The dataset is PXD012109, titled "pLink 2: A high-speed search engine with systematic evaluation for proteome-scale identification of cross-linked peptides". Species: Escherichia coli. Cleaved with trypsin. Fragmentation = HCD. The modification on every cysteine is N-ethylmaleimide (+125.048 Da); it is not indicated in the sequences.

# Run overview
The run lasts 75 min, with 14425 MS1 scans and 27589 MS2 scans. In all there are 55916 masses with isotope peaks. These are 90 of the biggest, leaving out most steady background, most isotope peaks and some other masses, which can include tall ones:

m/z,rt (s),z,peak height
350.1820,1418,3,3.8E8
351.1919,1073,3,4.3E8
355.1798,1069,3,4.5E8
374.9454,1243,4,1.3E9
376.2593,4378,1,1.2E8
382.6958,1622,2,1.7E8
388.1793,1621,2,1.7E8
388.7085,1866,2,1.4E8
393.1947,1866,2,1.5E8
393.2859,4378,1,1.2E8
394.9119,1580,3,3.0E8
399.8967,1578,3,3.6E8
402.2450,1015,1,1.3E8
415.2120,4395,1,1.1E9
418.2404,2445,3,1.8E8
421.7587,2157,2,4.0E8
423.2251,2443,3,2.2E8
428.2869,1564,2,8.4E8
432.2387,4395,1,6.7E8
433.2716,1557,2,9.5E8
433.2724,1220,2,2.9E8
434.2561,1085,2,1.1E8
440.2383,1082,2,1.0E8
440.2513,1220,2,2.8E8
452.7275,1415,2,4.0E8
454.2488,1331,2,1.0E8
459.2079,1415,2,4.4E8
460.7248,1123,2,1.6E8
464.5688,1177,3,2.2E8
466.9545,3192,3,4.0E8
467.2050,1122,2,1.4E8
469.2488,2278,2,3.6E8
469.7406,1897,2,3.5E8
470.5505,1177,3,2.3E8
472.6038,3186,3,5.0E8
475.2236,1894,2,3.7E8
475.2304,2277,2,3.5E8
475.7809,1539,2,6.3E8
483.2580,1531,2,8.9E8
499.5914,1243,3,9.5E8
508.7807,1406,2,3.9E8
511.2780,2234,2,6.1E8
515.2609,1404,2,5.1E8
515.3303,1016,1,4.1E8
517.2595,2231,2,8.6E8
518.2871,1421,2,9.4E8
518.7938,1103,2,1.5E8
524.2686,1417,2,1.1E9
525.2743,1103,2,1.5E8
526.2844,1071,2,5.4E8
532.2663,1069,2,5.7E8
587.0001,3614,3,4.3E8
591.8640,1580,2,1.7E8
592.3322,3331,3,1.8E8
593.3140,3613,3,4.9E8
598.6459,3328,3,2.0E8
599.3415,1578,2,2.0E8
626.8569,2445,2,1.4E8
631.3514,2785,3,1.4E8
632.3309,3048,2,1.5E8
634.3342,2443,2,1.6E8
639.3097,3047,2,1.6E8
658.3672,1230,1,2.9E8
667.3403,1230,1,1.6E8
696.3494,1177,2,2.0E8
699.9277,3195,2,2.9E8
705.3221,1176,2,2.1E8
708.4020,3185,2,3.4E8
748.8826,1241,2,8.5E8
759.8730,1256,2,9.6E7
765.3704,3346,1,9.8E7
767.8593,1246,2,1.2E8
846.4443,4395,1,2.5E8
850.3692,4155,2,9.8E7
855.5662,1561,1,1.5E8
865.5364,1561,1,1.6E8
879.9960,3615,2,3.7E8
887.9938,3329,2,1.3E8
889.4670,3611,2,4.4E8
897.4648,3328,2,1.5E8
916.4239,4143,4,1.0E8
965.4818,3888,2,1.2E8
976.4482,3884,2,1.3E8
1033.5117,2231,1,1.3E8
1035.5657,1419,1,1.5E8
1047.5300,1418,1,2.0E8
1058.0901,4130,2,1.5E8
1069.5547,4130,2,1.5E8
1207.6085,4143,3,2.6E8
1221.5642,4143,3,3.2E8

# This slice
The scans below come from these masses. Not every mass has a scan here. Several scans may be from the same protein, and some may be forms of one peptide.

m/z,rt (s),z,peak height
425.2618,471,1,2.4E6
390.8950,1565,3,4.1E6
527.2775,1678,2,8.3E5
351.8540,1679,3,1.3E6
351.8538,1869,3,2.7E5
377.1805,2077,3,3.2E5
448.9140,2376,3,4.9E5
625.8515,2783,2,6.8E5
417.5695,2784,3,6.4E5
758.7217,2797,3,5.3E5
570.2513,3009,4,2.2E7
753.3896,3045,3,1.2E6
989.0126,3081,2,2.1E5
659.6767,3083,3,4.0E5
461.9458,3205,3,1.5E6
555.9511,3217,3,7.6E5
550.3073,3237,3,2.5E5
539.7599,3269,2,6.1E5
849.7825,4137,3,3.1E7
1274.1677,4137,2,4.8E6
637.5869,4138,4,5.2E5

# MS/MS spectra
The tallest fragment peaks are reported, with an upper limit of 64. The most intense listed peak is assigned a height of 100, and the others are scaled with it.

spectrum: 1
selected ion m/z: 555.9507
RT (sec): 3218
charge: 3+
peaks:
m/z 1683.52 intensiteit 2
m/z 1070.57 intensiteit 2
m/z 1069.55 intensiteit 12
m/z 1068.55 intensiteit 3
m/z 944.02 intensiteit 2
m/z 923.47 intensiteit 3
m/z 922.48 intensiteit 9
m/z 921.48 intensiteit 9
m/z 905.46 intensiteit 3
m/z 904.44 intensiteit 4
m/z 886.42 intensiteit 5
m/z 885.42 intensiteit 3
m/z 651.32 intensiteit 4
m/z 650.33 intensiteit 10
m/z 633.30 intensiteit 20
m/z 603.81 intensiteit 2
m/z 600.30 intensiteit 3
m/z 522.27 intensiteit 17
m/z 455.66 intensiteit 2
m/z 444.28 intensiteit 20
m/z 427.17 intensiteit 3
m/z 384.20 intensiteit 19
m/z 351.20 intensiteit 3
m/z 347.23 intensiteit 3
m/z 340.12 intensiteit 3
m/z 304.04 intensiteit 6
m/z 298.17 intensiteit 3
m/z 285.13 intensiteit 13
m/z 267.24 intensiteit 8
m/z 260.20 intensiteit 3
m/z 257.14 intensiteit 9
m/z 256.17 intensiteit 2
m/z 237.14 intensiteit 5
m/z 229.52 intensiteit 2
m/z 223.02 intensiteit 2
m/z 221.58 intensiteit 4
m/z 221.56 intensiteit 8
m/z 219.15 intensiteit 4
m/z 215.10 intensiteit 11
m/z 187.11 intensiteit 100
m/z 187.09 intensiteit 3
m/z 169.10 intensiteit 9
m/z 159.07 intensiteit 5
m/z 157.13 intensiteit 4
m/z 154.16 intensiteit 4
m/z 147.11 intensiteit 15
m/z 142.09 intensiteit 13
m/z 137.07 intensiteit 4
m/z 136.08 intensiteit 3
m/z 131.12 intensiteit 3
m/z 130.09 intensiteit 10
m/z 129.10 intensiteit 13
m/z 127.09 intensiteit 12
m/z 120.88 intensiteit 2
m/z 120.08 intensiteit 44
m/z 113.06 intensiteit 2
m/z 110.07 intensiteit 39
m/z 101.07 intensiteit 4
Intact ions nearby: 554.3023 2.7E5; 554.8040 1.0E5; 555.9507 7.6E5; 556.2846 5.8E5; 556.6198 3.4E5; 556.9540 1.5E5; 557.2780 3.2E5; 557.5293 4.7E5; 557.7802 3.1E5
Candidates:
* DVFVHFSAIQGNGFK (prob. 99%)
Protein: Cold shock-like protein CspC (cspC, P0A9Y8)
Labelled peaks:
| m/z | ion |
|---|---|
| 187.11 | a2 |
| 120.08 | immonium F |
| 110.07 | immonium H |
| 633.30 | y6-NH3 |
| 384.20 | FVH internal |
| 522.27 | y5 |
| 147.11 | y1 |
| 129.10 | y1-H2O |
| 285.13 | HF internal |
| 215.10 | b2 |
| 650.33 | y6 |
| 130.09 | y1-NH3 |
| 922.48 | y9 M+1 |
| 257.14 | HF-CO internal |
| 921.48 | y9 |
| 237.14 | VH internal |
| 101.07 | immonium Q |
| 351.20 | y3 |
| 1068.55 | y10 |
| 885.42 | b8-H2O |

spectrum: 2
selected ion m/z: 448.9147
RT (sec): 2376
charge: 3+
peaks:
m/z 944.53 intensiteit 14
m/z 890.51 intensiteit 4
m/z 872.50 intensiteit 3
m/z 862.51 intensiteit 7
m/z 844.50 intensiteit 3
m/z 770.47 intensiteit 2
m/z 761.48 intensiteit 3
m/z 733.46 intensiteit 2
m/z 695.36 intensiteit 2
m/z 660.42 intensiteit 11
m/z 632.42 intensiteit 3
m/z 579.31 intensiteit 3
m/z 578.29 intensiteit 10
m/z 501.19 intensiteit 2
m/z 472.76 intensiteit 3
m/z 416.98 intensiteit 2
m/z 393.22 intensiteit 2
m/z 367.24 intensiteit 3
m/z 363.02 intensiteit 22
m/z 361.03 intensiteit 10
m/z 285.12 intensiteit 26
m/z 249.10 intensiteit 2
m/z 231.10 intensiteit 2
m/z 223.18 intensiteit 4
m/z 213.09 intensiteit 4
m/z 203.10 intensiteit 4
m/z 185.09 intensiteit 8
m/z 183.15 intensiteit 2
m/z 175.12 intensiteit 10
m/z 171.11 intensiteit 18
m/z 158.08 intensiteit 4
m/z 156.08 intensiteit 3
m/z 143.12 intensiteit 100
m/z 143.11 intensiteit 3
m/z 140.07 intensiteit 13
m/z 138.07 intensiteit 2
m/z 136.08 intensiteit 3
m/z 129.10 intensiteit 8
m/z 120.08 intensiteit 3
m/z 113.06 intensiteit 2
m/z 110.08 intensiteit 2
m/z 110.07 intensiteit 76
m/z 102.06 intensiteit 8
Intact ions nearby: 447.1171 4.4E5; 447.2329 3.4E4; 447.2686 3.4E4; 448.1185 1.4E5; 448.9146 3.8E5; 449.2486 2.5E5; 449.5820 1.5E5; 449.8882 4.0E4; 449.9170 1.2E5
Candidates:
* GLETPLRPPVHE (prob. 35%)
Protein: GTP cyclohydrolase 1 (folE, P0A6T7), if the peptide is right
Labelled peaks:
| m/z | ion |
|---|---|
| 143.12 | a2 |
| 110.07 | immonium H |
| 285.12 | y2 |
| 171.11 | b2 |
| 944.53 | y8 |
| 660.42 | PLRPPV internal |
| 578.29 | y5 |
| 102.06 | immonium E |
| 203.10 | ET-CO internal |
| 213.09 | ET-H2O internal |
| 472.76 | y8^2 |
| 367.24 | PLR internal |
| 579.31 | y10-NH3^2 |
| 231.10 | ET internal |

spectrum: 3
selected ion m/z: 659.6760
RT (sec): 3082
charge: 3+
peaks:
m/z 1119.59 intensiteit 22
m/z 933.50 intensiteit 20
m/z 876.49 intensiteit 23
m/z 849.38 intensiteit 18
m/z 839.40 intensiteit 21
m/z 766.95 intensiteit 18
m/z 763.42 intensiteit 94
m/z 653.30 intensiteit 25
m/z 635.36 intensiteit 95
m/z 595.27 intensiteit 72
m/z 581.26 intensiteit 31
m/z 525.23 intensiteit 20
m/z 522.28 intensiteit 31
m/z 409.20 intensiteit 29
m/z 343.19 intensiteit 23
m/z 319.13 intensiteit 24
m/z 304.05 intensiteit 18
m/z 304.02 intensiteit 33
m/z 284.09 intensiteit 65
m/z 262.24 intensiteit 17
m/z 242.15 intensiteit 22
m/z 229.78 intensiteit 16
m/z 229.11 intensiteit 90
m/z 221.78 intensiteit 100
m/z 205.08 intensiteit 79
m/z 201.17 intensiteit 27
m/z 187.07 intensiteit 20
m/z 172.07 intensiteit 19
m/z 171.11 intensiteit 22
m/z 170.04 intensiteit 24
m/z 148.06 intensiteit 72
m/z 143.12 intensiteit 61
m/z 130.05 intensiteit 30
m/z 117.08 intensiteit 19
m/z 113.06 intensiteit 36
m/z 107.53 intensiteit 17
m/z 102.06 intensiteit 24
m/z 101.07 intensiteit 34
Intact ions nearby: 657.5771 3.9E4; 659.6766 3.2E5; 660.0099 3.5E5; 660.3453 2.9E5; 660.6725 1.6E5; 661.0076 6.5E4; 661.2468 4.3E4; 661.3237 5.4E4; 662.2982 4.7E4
Candidates:
* RHDIIQLGGENLAAGLNGE (prob. 99%)
Protein: Ferric enterobactin-binding periplasmic protein FepB (fepB, P0AEL6)
Labelled peaks:
| m/z | ion |
|---|---|
| 635.36 | b5 |
| 763.42 | b6 |
| 205.08 | y2 |
| 148.06 | y1 |
| 101.07 | immonium Q |
| 522.28 | b4 |
| 130.05 | y1-H2O |
| 409.20 | b3 |
| 319.13 | y3 |
| 102.06 | immonium E |
| 1119.59 | b10 |
| 242.15 | AGL internal |
| 187.07 | y2-H2O |

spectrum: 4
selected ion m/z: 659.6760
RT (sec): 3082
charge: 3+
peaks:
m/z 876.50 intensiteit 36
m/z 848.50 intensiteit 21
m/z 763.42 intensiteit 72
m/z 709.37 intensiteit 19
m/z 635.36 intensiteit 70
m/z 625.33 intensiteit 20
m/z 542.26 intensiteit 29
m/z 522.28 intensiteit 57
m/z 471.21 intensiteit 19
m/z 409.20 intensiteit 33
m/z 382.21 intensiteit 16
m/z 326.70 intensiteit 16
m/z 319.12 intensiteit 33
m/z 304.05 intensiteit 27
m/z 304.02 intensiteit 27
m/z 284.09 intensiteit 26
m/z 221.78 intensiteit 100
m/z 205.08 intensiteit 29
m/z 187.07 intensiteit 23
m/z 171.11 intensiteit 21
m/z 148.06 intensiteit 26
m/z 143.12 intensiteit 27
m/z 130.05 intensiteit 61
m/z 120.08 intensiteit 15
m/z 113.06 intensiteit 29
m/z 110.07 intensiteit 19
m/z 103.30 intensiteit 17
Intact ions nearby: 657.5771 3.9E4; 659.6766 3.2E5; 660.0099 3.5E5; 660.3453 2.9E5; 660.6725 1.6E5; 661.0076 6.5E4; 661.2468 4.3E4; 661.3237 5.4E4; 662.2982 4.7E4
The same precursor as scan 3 and at about the same time. The peaks in common include that scan's b3, b4, b5, b6, y1, y2 and y3.
Candidates:
* RHDIIQLGGENLAAGLNGE (prob. 99%)
Protein: Ferric enterobactin-binding periplasmic protein FepB (fepB, P0AEL6)
Labelled peaks:
| m/z | ion |
|---|---|
| 763.42 | b6 |
| 635.36 | b5 |
| 130.05 | y1-H2O |
| 522.28 | b4 |
| 876.50 | b7 |
| 409.20 | b3 |
| 319.12 | y3 |
| 205.08 | y2 |
| 542.26 | y6-H2O |
| 143.12 | LG-CO internal |
| 148.06 | y1 |
| 187.07 | y2-H2O |
| 171.11 | LG internal |
| 110.07 | immonium H |
| 471.21 | y5-H2O |
| 709.37 | b13^2 |
| 382.21 | b6^2 |

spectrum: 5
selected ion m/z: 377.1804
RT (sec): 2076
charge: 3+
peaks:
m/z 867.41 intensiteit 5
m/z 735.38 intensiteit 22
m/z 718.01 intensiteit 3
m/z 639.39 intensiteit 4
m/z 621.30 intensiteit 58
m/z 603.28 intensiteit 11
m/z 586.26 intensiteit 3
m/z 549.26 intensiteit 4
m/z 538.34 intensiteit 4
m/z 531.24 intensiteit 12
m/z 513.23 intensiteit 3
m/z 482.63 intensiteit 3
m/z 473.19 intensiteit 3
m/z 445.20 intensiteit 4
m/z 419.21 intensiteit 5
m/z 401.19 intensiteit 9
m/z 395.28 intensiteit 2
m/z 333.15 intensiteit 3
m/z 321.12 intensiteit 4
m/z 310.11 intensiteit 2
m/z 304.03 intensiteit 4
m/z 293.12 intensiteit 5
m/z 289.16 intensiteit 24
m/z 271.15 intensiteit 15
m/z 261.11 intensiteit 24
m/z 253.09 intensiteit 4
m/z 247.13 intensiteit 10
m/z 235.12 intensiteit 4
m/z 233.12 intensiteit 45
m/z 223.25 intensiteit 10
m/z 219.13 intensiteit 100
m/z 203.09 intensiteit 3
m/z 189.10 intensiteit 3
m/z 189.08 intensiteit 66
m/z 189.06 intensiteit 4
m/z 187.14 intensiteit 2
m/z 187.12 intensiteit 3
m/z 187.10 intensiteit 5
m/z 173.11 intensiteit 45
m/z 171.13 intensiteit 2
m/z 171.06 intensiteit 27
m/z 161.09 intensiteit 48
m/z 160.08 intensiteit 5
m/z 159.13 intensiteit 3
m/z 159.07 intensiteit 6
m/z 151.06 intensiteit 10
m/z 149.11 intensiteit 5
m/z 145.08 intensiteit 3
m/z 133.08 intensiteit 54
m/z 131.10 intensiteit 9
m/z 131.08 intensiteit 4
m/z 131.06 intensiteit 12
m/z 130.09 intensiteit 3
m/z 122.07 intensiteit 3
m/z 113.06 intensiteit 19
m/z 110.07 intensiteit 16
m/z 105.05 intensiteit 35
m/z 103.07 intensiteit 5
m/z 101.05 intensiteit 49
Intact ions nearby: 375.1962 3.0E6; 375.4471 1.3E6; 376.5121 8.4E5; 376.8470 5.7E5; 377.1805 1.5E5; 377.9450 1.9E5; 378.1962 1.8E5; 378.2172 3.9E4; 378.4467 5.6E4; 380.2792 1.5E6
Candidates: no reliable match

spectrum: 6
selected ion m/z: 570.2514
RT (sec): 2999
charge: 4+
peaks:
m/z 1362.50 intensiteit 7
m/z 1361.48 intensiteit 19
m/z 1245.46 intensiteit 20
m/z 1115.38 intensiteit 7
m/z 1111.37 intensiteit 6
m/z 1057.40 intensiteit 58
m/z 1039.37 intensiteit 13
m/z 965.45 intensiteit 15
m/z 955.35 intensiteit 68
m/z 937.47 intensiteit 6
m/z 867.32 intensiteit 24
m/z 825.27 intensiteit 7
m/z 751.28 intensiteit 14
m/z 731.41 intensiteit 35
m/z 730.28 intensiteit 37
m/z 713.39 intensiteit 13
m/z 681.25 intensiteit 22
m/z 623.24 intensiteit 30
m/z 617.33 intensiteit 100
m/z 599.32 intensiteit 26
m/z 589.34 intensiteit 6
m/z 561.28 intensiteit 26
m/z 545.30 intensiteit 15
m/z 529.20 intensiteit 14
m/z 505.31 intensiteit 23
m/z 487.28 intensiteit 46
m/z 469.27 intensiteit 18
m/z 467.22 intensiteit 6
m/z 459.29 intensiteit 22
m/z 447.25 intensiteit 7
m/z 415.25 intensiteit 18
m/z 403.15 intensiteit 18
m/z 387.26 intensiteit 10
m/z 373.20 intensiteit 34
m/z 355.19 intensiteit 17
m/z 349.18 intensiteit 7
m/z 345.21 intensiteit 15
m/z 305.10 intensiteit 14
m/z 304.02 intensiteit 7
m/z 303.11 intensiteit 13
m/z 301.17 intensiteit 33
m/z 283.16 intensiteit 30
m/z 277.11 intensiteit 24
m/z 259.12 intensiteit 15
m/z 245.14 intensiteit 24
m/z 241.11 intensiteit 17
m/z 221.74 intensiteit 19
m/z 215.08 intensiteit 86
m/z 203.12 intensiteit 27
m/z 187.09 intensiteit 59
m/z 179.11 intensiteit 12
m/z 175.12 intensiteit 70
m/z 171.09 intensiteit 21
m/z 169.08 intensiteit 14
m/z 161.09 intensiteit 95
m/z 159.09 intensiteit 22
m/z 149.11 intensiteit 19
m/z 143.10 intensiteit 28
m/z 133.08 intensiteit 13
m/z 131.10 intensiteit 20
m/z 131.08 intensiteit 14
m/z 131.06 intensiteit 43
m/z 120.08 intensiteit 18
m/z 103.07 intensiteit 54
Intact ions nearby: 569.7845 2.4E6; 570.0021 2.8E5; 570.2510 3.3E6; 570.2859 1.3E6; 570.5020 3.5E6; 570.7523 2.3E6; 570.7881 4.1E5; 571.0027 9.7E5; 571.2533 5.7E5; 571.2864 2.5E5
Candidates: none found

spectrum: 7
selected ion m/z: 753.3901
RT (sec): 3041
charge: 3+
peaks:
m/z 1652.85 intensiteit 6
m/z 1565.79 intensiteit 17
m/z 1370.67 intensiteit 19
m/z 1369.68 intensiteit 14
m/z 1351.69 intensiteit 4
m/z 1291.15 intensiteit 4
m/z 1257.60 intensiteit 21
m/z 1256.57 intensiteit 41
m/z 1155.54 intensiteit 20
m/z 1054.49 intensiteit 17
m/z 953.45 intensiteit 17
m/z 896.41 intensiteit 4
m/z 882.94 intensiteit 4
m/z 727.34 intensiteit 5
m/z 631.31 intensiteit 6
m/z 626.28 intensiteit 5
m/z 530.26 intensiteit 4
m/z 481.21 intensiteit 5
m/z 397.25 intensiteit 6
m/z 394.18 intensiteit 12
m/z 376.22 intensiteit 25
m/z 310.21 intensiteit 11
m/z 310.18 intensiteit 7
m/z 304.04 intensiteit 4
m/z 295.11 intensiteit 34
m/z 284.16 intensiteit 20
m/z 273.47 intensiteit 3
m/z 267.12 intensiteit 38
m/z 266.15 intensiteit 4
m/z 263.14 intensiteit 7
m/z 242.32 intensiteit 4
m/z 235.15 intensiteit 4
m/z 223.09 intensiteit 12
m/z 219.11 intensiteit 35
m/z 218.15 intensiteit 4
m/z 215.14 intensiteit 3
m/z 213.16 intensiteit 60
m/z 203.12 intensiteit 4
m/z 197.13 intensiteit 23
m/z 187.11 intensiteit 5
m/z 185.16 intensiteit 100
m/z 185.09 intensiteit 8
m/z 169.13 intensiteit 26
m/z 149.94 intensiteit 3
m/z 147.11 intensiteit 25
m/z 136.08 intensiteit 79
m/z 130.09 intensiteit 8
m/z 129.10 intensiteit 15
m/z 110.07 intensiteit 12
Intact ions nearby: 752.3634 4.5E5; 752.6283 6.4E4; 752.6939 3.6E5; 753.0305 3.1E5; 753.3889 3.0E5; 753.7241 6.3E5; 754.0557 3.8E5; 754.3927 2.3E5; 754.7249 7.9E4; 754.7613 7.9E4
Candidates:
* LVYMVSPVLTTTGHQTGYYK (prob. 99%)
Protein: Uncharacterized fimbrial-like protein YraK (yraK, P43319)
Labelled peaks:
| m/z | ion |
|---|---|
| 185.16 | a2 |
| 136.08 | immonium Y |
| 213.16 | b2 |
| 1256.57 | y11 |
| 267.12 | YM-CO internal |
| 295.11 | YM internal |
| 169.13 | PV-CO internal |
| 376.22 | b3 |
| 147.11 | y1 |
| 197.13 | PV internal |
| 1155.54 | y10 |
| 284.16 | VSP internal |
| 1370.67 | y12 M+1 |
| 1565.79 | y14 |
| 953.45 | y8 |
| 1054.49 | y9 |
| 129.10 | y1-H2O |
| 1369.68 | y12 |
| 394.18 | VYM internal |
| 110.07 | immonium H |
| 310.21 | PVL internal |
| 130.09 | y1-NH3 |
| 185.09 | SP internal |
| 310.18 | y2 |
| 263.14 | VY internal |
| 631.31 | y5 |
| 397.25 | SPVL internal |
| 187.11 | VS internal |
| 481.21 | YMVS internal |
| 896.41 | y7 |
| 530.26 | y4 |
| 266.15 | VSP-H2O internal |
| 235.15 | VY-CO internal |
| 215.14 | LT internal |

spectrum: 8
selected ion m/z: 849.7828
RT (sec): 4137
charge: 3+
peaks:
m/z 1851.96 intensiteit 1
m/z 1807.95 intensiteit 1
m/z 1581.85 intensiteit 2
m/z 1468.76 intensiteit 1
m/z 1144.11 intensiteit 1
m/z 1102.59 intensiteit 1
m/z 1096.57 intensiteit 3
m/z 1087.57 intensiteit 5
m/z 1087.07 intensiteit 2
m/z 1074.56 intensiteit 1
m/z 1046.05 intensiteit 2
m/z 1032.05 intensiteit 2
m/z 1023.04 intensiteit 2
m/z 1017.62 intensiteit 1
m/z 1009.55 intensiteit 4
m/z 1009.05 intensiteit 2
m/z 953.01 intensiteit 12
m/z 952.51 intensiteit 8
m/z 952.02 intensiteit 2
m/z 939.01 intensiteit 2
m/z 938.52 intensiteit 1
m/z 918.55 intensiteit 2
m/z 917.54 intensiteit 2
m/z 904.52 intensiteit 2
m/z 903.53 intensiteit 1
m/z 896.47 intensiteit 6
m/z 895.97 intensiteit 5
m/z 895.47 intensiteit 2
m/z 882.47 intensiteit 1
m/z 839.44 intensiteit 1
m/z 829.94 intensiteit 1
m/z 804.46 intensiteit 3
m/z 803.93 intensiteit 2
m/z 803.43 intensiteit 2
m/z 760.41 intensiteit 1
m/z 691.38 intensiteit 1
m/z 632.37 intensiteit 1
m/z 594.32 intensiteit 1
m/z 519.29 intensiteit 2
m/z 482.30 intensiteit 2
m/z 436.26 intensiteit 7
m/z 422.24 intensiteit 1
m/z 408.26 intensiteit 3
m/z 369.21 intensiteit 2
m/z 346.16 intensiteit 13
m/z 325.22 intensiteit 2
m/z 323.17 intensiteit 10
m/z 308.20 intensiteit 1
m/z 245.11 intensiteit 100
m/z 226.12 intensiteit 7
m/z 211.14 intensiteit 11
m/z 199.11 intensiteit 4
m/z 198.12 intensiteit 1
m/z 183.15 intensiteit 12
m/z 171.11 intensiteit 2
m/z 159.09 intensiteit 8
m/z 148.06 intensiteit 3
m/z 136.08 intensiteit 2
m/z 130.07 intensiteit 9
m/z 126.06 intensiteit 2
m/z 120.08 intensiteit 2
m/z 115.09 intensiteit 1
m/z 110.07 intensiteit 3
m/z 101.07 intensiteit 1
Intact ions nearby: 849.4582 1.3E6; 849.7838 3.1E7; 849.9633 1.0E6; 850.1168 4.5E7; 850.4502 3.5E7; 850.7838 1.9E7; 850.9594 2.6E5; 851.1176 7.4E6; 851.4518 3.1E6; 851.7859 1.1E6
Candidates:
* LPPQPVTAIVYTAAAHSANLWTPE (prob. 90%)
Protein: Ferric enterobactin-binding periplasmic protein FepB (fepB, P0AEL6)
Labelled peaks:
| m/z | ion |
|---|---|
| 245.11 | y2 |
| 346.16 | y3 |
| 183.15 | a2 |
| 211.14 | b2 |
| 323.17 | PPQ internal |
| 159.09 | immonium W |
| 226.12 | PQ internal |
| 436.26 | b4 |
| 199.11 | TP internal |
| 804.46 | b8 |
| 408.26 | a4 |
| 148.06 | y1 |
| 110.07 | immonium H |
| 171.11 | TP-CO internal |
| 519.29 | PPQPV internal |
| 369.21 | PVTA internal |
| 482.30 | PVTAI internal |
| 136.08 | immonium Y |
| 917.54 | b9 |
| 198.12 | PQ-CO internal |
| 308.20 | b3 |
| 101.07 | immonium Q |
| 422.24 | PQPV internal |
| 632.37 | b6 |

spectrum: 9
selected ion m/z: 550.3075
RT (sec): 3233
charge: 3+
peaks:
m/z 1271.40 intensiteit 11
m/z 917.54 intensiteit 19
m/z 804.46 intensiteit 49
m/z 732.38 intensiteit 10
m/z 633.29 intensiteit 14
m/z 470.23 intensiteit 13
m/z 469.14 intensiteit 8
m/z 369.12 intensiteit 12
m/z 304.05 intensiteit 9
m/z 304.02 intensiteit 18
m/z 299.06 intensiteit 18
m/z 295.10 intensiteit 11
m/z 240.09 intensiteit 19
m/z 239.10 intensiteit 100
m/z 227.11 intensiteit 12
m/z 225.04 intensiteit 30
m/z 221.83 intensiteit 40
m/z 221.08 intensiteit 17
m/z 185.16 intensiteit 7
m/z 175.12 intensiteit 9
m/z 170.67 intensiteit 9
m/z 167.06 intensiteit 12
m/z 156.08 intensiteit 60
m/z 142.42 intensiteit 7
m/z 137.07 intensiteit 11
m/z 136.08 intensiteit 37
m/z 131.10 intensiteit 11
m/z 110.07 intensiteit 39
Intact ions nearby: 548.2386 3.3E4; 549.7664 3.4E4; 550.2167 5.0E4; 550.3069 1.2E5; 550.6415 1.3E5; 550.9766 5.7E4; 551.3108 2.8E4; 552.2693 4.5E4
Candidates:
* LPPQPVTAIVYTAAAH (prob. 90%)
Protein: Ferric enterobactin-binding periplasmic protein FepB (fepB, P0AEL6)
Labelled peaks:
| m/z | ion |
|---|---|
| 156.08 | y1 |
| 804.46 | b8 |
| 110.07 | immonium H |
| 136.08 | immonium Y |
| 917.54 | b9 |
| 633.29 | y6 |
| 470.23 | y5 |
| 227.11 | y2 |
| 732.38 | y7 |

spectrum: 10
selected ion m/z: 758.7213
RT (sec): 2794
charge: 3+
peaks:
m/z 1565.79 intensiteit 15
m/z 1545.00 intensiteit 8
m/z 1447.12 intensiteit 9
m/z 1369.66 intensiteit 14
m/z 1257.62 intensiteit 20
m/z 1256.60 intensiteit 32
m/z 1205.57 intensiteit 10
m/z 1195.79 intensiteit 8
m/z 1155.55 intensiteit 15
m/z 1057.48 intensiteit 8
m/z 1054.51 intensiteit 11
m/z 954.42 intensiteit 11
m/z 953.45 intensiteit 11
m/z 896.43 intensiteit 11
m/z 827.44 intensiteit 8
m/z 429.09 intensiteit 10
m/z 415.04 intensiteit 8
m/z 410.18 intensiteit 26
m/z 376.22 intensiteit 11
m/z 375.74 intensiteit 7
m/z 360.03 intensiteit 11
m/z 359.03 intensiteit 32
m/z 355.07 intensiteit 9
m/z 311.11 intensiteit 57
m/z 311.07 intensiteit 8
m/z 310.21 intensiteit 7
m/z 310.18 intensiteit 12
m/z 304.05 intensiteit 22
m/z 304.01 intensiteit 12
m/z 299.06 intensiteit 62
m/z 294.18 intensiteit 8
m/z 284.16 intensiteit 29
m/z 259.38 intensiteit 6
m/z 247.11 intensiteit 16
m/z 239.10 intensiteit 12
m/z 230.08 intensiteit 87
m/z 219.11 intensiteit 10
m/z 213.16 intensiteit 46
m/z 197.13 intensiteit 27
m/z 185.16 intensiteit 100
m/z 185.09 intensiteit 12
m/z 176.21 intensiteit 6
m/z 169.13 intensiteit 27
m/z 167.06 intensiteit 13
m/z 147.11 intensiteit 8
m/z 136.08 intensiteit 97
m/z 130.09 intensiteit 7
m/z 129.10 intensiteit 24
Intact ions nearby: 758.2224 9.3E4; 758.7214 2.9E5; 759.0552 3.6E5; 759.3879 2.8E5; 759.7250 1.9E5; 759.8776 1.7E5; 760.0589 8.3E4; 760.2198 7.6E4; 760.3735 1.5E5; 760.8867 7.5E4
Relative to scan 7, the neutral mass is about 15.99 Da heavier. Shared peaks include scan 7's y1, y2, y8, y9, y10, y11, y12 and y14.
Candidates:
* LVYM[Oxidation]VSPVLTTTGHQTGYYK (prob. 99%)
Protein: Uncharacterized fimbrial-like protein YraK (yraK, P43319)
Labelled peaks:
| m/z | ion |
|---|---|
| 185.16 | a2 |
| 136.08 | immonium Y |
| 213.16 | b2 |
| 1256.60 | y11 |
| 284.16 | VSP internal |
| 410.18 | VYM[Oxidation] internal |
| 129.10 | y1-H2O |
| 1155.55 | y10 |
| 1565.79 | y14 |
| 1369.66 | y12 |
| 310.18 | y2 |
| 953.45 | y8 |
| 896.43 | y7 |
| 376.22 | b3 |
| 1054.51 | y9 |
| 147.11 | y1 |
| 310.21 | PVL internal |
| 130.09 | y1-NH3 |

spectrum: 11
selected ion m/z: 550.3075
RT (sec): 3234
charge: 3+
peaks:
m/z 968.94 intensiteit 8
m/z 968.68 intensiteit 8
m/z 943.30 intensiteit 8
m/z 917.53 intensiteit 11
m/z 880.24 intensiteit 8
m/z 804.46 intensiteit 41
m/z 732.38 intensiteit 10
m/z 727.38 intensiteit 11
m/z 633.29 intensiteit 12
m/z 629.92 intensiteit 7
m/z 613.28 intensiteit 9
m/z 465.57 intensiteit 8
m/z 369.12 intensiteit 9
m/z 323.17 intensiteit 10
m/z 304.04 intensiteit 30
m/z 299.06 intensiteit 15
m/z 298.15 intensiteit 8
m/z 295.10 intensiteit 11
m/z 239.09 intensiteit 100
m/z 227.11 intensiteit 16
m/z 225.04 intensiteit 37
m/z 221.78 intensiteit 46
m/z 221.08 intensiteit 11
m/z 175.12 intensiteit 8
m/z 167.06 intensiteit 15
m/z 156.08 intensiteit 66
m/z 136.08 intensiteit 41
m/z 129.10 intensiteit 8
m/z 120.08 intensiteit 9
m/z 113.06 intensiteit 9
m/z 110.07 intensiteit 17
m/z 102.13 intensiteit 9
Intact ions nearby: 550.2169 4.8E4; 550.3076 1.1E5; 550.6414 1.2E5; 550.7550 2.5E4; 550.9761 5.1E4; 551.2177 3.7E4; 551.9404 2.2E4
The same precursor as scan 9 and at about the same time. The peaks in common include scan 9's b8, b9, y1, y2, y6 and y7.
Candidates:
* LPPQPVTAIVYTAAAH (prob. 85%)
Protein: Ferric enterobactin-binding periplasmic protein FepB (fepB, P0AEL6)
Labelled peaks:
| m/z | ion |
|---|---|
| 156.08 | y1 |
| 136.08 | immonium Y |
| 804.46 | b8 |
| 110.07 | immonium H |
| 227.11 | y2 |
| 633.29 | y6 |
| 917.53 | b9 |
| 323.17 | PPQ internal |
| 732.38 | y7 |
| 298.15 | y3 |

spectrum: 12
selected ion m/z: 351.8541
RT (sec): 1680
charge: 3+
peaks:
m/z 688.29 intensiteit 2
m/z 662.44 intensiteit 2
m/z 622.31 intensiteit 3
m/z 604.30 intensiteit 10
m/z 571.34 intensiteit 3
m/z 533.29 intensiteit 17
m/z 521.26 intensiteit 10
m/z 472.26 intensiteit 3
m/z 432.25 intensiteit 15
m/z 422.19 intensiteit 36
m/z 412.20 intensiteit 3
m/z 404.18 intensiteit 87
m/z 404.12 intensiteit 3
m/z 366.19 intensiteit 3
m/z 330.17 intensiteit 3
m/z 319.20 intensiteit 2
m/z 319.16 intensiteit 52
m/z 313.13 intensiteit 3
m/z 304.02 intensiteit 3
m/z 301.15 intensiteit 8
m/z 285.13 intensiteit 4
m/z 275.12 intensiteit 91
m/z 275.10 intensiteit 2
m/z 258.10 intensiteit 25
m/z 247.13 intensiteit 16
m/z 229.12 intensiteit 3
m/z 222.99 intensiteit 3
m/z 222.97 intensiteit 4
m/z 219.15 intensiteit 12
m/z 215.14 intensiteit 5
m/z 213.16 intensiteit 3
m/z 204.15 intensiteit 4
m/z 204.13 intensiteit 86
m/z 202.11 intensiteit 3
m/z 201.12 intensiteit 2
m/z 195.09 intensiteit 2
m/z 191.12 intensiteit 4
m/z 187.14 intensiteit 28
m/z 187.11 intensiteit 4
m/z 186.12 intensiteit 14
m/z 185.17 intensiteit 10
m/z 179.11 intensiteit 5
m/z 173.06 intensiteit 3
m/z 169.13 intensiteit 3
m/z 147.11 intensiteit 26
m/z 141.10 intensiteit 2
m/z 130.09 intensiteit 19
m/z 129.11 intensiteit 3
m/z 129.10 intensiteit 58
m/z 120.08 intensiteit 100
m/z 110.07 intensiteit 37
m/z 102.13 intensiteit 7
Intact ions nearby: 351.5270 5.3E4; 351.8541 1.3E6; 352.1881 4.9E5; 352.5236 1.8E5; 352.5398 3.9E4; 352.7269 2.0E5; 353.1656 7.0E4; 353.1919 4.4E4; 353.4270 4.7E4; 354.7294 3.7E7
Candidates:
* HHFVTIDGK (prob. 99%)
Protein: GTP cyclohydrolase 1 (folE, P0A6T7)
Labelled peaks:
| m/z | ion |
|---|---|
| 120.08 | immonium F |
| 275.12 | b2 |
| 404.18 | b3-H2O |
| 204.13 | y2 |
| 129.10 | y1-H2O |
| 319.16 | y3 |
| 110.07 | immonium H |
| 422.19 | b3 |
| 187.14 | TI-CO internal |
| 147.11 | y1 |
| 130.09 | y1-NH3 |
| 533.29 | y5 |
| 432.25 | y4 |
| 186.12 | y2-H2O |
| 604.30 | b5-H2O |
| 521.26 | b4 |
| 301.15 | y3-H2O |
| 215.14 | TI internal |
| 187.11 | y2-NH3 |
| 285.13 | HF internal |
| 173.06 | DG internal |
| 330.17 | TID internal |
| 229.12 | ID internal |
| 622.31 | b5 |
| 201.12 | VT internal |

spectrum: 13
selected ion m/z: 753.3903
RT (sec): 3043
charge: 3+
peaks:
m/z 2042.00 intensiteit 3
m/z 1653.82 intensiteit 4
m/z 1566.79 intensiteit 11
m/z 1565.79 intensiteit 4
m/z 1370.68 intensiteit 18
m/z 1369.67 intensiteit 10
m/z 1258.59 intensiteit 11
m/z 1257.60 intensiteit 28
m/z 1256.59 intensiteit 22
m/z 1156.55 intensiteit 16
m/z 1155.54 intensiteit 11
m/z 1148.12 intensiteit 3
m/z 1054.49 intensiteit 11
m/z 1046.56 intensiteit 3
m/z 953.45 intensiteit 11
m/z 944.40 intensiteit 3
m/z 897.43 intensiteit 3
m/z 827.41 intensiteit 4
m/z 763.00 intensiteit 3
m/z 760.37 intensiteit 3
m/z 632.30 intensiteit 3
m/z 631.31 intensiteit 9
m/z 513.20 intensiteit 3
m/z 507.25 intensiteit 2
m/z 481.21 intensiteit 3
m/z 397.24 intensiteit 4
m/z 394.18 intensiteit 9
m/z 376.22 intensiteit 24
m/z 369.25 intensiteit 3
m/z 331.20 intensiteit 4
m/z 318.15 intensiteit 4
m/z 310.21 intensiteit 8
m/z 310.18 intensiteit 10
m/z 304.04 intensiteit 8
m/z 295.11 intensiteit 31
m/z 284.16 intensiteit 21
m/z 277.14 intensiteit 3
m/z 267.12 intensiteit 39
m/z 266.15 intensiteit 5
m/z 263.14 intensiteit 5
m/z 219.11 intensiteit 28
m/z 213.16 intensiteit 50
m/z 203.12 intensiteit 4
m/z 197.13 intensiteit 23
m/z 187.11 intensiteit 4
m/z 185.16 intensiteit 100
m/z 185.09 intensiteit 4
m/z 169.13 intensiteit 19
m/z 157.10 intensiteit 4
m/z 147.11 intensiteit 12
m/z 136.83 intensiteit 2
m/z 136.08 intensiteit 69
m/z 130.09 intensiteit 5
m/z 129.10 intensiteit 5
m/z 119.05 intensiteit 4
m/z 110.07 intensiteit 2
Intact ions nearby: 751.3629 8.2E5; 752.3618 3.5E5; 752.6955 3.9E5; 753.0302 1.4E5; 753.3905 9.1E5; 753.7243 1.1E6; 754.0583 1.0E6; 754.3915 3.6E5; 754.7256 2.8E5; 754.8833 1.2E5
Same precursor as scan 7 and at about the same time. Shared peaks include scan 7's y2, y5, y8, y9, y10, y11, y12 and y14.
Candidates:
* LVYMVSPVLTTTGHQTGYYK (prob. 99%)
Protein: Uncharacterized fimbrial-like protein YraK (yraK, P43319)
Labelled peaks:
| m/z | ion |
|---|---|
| 185.16 | a2 |
| 136.08 | immonium Y |
| 213.16 | b2 |
| 267.12 | YM-CO internal |
| 295.11 | YM internal |
| 1257.60 | y11 M+1 |
| 376.22 | b3 |
| 197.13 | PV internal |
| 1256.59 | y11 |
| 284.16 | VSP internal |
| 169.13 | PV-CO internal |
| 1156.55 | y10 M+1 |
| 147.11 | y1 |
| 1155.54 | y10 |
| 1054.49 | y9 |
| 953.45 | y8 |
| 310.18 | y2 |
| 1369.67 | y12 |
| 631.31 | y5 |
| 394.18 | VYM internal |
| 310.21 | PVL internal |
| 266.15 | VSP-H2O internal |
| 130.09 | y1-NH3 |
| 129.10 | y1-H2O |
| 263.14 | VY internal |
| 1565.79 | y14 |
| 185.09 | SP internal |
| 397.24 | SPVL internal |
| 187.11 | VS internal |
| 157.10 | SP-CO internal |
| 318.15 | MVS internal |
| 481.21 | YMVS internal |
| 110.07 | immonium H |

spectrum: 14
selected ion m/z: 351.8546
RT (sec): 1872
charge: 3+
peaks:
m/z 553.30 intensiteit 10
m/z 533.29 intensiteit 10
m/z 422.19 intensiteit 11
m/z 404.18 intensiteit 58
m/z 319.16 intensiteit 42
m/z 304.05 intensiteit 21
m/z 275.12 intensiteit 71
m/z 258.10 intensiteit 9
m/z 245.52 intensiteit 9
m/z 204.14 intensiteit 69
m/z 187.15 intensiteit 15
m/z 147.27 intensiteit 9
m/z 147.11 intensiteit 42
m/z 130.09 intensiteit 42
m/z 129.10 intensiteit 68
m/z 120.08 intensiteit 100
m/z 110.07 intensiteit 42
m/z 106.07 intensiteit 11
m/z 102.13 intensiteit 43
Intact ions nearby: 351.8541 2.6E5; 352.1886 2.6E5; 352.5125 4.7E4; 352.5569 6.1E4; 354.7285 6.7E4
Same precursor as scan 12, but 3 min later. Recurring here: scan 12's b2, b3, y1, y2, y3 and y5.
Candidates:
* HHFVTIDGK (prob. 99%)
Protein: GTP cyclohydrolase 1 (folE, P0A6T7)
Labelled peaks:
| m/z | ion |
|---|---|
| 120.08 | immonium F |
| 275.12 | b2 |
| 204.14 | y2 |
| 129.10 | y1-H2O |
| 404.18 | b3-H2O |
| 110.07 | immonium H |
| 130.09 | y1-NH3 |
| 319.16 | y3 |
| 147.11 | y1 |
| 422.19 | b3 |
| 533.29 | y5 |

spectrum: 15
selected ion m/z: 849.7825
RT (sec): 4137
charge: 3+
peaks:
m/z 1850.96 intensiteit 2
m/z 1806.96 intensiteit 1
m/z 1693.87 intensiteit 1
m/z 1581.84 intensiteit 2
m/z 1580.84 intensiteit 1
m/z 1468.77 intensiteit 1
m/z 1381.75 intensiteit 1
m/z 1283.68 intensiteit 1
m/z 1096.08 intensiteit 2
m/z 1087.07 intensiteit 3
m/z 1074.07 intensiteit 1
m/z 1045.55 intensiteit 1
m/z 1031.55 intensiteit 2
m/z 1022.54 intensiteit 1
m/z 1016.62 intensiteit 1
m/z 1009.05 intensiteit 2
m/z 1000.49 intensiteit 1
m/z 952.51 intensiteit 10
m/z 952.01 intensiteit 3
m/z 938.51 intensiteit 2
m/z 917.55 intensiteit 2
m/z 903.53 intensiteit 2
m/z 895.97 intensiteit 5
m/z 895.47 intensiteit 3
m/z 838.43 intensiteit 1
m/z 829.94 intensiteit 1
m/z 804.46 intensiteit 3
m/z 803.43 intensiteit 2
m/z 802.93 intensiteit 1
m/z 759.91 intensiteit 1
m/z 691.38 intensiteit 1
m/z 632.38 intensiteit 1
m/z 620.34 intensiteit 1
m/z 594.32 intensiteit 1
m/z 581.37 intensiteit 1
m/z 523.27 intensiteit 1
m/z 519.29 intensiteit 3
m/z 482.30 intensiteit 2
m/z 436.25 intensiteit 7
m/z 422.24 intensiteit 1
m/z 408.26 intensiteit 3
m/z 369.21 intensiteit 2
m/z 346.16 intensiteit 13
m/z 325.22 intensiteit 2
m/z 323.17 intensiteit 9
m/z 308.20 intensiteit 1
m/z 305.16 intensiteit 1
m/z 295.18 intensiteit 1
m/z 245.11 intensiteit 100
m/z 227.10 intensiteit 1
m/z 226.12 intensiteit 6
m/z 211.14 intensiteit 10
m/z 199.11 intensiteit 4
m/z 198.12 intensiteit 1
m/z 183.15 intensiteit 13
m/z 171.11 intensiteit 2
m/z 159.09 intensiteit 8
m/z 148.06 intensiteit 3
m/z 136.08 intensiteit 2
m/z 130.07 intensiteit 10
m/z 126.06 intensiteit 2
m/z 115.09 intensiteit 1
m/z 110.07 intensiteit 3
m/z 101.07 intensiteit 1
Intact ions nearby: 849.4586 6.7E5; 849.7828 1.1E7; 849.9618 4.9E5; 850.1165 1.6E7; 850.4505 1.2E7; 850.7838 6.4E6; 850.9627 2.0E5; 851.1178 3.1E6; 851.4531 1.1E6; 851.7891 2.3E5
Same precursor as scan 8 and at about the same time. The peaks in common include scan 8's b3, b4, b6, b8, b9, y1, y2 and y3.
Candidates:
* LPPQPVTAIVYTAAAHSANLWTPE (prob. 90%)
Protein: Ferric enterobactin-binding periplasmic protein FepB (fepB, P0AEL6)
Labelled peaks:
| m/z | ion |
|---|---|
| 245.11 | y2 |
| 346.16 | y3 |
| 183.15 | a2 |
| 211.14 | b2 |
| 323.17 | PPQ internal |
| 159.09 | immonium W |
| 436.25 | b4 |
| 226.12 | PQ internal |
| 199.11 | TP internal |
| 804.46 | b8 |
| 408.26 | a4 |
| 952.01 | b19^2 |
| 148.06 | y1 |
| 110.07 | immonium H |
| 519.29 | PPQPV internal |
| 917.55 | b9 |
| 171.11 | TP-CO internal |
| 369.21 | PVTA internal |
| 482.30 | PVTAI internal |
| 136.08 | immonium Y |
| 1016.62 | b10 |
| 422.24 | PQPV internal |
| 581.37 | PVTAIV internal |
| 632.38 | b6 |
| 198.12 | PQ-CO internal |
| 308.20 | b3 |
| 101.07 | immonium Q |
| 620.34 | PPQPVT internal |
| 227.10 | y2-H2O |

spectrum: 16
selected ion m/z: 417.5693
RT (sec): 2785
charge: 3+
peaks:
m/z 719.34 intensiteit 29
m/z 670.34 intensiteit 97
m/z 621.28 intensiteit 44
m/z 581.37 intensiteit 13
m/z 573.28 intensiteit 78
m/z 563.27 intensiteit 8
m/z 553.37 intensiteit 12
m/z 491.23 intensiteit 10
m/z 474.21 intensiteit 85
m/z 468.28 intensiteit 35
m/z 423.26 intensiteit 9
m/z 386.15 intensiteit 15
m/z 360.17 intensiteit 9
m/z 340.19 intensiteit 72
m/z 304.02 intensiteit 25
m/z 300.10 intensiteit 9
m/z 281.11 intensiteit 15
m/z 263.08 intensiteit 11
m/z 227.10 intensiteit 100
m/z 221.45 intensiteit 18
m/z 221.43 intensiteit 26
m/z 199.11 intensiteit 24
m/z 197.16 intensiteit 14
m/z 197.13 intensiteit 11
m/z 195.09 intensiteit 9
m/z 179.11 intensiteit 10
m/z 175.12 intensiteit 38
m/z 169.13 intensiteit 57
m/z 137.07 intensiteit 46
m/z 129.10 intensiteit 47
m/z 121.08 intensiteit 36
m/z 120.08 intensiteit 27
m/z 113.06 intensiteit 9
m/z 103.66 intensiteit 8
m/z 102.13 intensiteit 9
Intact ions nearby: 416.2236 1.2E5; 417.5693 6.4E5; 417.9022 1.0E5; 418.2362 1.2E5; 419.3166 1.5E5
Candidates:
* KLPEIPVACR (prob. 99%)
Protein: Methionine synthase (metH, P13009)
Labelled peaks:
| m/z | ion |
|---|---|
| 670.34 | y5 |
| 474.21 | y3 |
| 573.28 | y4 |
| 340.19 | LPE internal |
| 175.12 | y1 |
| 468.28 | b4 |
| 386.15 | y2-NH3 |
| 581.37 | b5 |
| 553.37 | a5 |

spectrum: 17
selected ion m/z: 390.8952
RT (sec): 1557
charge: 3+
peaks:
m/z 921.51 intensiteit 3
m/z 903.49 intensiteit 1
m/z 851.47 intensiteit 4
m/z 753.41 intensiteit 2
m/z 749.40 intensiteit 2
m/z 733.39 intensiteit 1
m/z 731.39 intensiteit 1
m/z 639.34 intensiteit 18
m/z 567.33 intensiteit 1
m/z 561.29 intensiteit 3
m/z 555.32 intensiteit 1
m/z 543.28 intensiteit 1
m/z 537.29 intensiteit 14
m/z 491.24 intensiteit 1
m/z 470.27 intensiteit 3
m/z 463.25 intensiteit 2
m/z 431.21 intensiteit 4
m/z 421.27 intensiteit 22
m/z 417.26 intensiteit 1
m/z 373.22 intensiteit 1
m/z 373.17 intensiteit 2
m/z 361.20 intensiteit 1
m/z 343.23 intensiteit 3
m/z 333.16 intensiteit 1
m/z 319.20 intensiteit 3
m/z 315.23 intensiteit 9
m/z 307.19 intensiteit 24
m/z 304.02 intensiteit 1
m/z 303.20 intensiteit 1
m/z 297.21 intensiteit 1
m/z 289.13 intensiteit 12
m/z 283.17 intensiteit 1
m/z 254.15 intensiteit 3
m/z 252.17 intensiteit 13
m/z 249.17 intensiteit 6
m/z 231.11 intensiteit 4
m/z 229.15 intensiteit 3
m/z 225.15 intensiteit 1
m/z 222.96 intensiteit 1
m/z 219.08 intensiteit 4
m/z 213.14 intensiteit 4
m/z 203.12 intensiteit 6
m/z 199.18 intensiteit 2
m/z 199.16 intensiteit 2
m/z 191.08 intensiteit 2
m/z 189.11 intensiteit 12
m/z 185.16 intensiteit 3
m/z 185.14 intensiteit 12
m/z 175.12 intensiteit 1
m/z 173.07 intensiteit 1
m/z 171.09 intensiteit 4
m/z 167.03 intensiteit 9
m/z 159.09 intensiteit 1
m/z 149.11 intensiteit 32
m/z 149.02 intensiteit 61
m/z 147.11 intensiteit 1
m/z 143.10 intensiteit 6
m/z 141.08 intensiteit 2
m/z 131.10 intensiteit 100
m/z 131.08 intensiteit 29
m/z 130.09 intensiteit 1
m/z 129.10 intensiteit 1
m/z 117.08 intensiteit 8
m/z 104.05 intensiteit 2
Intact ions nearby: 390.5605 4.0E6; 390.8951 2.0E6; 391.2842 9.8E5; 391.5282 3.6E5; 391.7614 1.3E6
Candidates:
* ILAAAGIAEDVK (prob. 35%)
Protein: Small ribosomal subunit protein uS13 (rpsM, P0A7T1), if the peptide is right
Labelled peaks:
| m/z | ion |
|---|---|
| 561.29 | y5 |
| 199.18 | a2 |
| 129.10 | y1-H2O |
| 543.28 | y5-H2O |
| 731.39 | y7 |
| 361.20 | y3 |
| 147.11 | y1 |
| 130.09 | y1-NH3 |

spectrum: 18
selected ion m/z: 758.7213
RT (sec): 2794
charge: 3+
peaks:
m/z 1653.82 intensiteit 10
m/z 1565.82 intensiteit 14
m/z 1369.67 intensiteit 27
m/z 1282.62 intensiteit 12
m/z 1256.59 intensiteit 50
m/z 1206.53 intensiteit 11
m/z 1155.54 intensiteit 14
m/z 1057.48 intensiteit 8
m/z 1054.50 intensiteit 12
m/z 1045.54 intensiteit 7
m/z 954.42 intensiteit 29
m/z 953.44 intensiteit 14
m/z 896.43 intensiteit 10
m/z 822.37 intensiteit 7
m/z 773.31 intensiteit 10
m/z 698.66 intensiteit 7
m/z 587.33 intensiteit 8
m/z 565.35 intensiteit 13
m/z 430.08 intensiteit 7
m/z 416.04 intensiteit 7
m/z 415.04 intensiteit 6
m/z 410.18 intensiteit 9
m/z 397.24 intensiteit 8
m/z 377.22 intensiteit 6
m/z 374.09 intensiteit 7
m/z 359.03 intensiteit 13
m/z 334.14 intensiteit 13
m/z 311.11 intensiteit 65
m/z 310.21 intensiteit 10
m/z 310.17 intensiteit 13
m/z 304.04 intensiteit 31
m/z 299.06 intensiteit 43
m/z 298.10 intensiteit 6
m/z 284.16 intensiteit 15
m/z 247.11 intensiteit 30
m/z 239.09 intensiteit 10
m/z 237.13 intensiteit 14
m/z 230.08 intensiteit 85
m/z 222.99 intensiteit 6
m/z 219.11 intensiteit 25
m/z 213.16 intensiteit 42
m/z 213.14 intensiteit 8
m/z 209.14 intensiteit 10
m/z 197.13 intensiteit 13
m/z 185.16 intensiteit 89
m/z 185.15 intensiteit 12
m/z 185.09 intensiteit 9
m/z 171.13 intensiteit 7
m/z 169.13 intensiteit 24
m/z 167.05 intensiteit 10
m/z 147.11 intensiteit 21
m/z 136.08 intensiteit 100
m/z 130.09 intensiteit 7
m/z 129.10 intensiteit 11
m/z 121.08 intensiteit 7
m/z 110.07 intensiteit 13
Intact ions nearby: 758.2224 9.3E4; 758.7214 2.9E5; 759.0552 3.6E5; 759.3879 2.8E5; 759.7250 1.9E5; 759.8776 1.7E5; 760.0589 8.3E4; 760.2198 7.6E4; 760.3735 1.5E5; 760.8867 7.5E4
The same precursor as scan 10 and at about the same time. Shared peaks include that scan's y1, y2, y7, y8, y9, y10, y11 and y12.
Candidates:
* LVYM[Oxidation]VSPVLTTTGHQTGYYK (prob. 99%)
Protein: Uncharacterized fimbrial-like protein YraK (yraK, P43319)
Labelled peaks:
| m/z | ion |
|---|---|
| 136.08 | immonium Y |
| 185.16 | a2 |
| 1256.59 | y11 |
| 213.16 | b2 |
| 1369.67 | y12 |
| 147.11 | y1 |
| 284.16 | VSP internal |
| 1155.54 | y10 |
| 953.44 | y8 |
| 110.07 | immonium H |
| 310.17 | y2 |
| 334.14 | M[Oxidation]VS internal |
| 1054.50 | y9 |
| 129.10 | y1-H2O |
| 896.43 | y7 |
| 310.21 | PVL internal |
| 410.18 | VYM[Oxidation] internal |
| 397.24 | SPVL internal |
| 130.09 | y1-NH3 |

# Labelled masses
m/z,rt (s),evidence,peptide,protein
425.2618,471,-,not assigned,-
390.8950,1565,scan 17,ILAAAGIAEDVK (only a guess),"rpsM, if the peptide is right"
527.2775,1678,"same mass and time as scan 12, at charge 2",HHFVTIDGK,folE
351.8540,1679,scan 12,HHFVTIDGK,folE
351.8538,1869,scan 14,HHFVTIDGK,folE
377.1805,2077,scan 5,not assigned,-
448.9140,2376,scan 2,GLETPLRPPVHE (only a guess),"folE, if the peptide is right"
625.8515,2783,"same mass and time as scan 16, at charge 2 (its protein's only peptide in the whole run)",KLPEIPVACR,metH (rests on one peptide)
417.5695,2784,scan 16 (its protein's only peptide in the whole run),KLPEIPVACR,metH (rests on one peptide)
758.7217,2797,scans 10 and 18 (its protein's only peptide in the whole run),LVYM[Oxidation]VSPVLTTTGHQTGYYK,yraK (rests on one peptide)
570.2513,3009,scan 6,not assigned,-
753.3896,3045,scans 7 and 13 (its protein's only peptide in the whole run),LVYMVSPVLTTTGHQTGYYK,yraK (rests on one peptide)
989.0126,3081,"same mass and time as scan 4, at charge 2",RHDIIQLGGENLAAGLNGE,fepB
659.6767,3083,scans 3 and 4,RHDIIQLGGENLAAGLNGE,fepB
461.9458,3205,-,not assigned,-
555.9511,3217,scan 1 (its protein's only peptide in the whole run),DVFVHFSAIQGNGFK,cspC (rests on one peptide)
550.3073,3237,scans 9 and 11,LPPQPVTAIVYTAAAH,fepB
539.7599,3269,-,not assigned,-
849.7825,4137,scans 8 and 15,LPPQPVTAIVYTAAAHSANLWTPE,fepB
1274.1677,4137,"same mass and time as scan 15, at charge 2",LPPQPVTAIVYTAAAHSANLWTPE,fepB
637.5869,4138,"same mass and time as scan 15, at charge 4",LPPQPVTAIVYTAAAHSANLWTPE,fepB

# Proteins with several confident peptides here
- Scans 3, 4, 8, 9, 11 and 15: 3 peptides of Ferric enterobactin-binding periplasmic protein FepB (fepB, P0AEL6). These scans cover residues 189-212 and 242-260 of its 318 residues.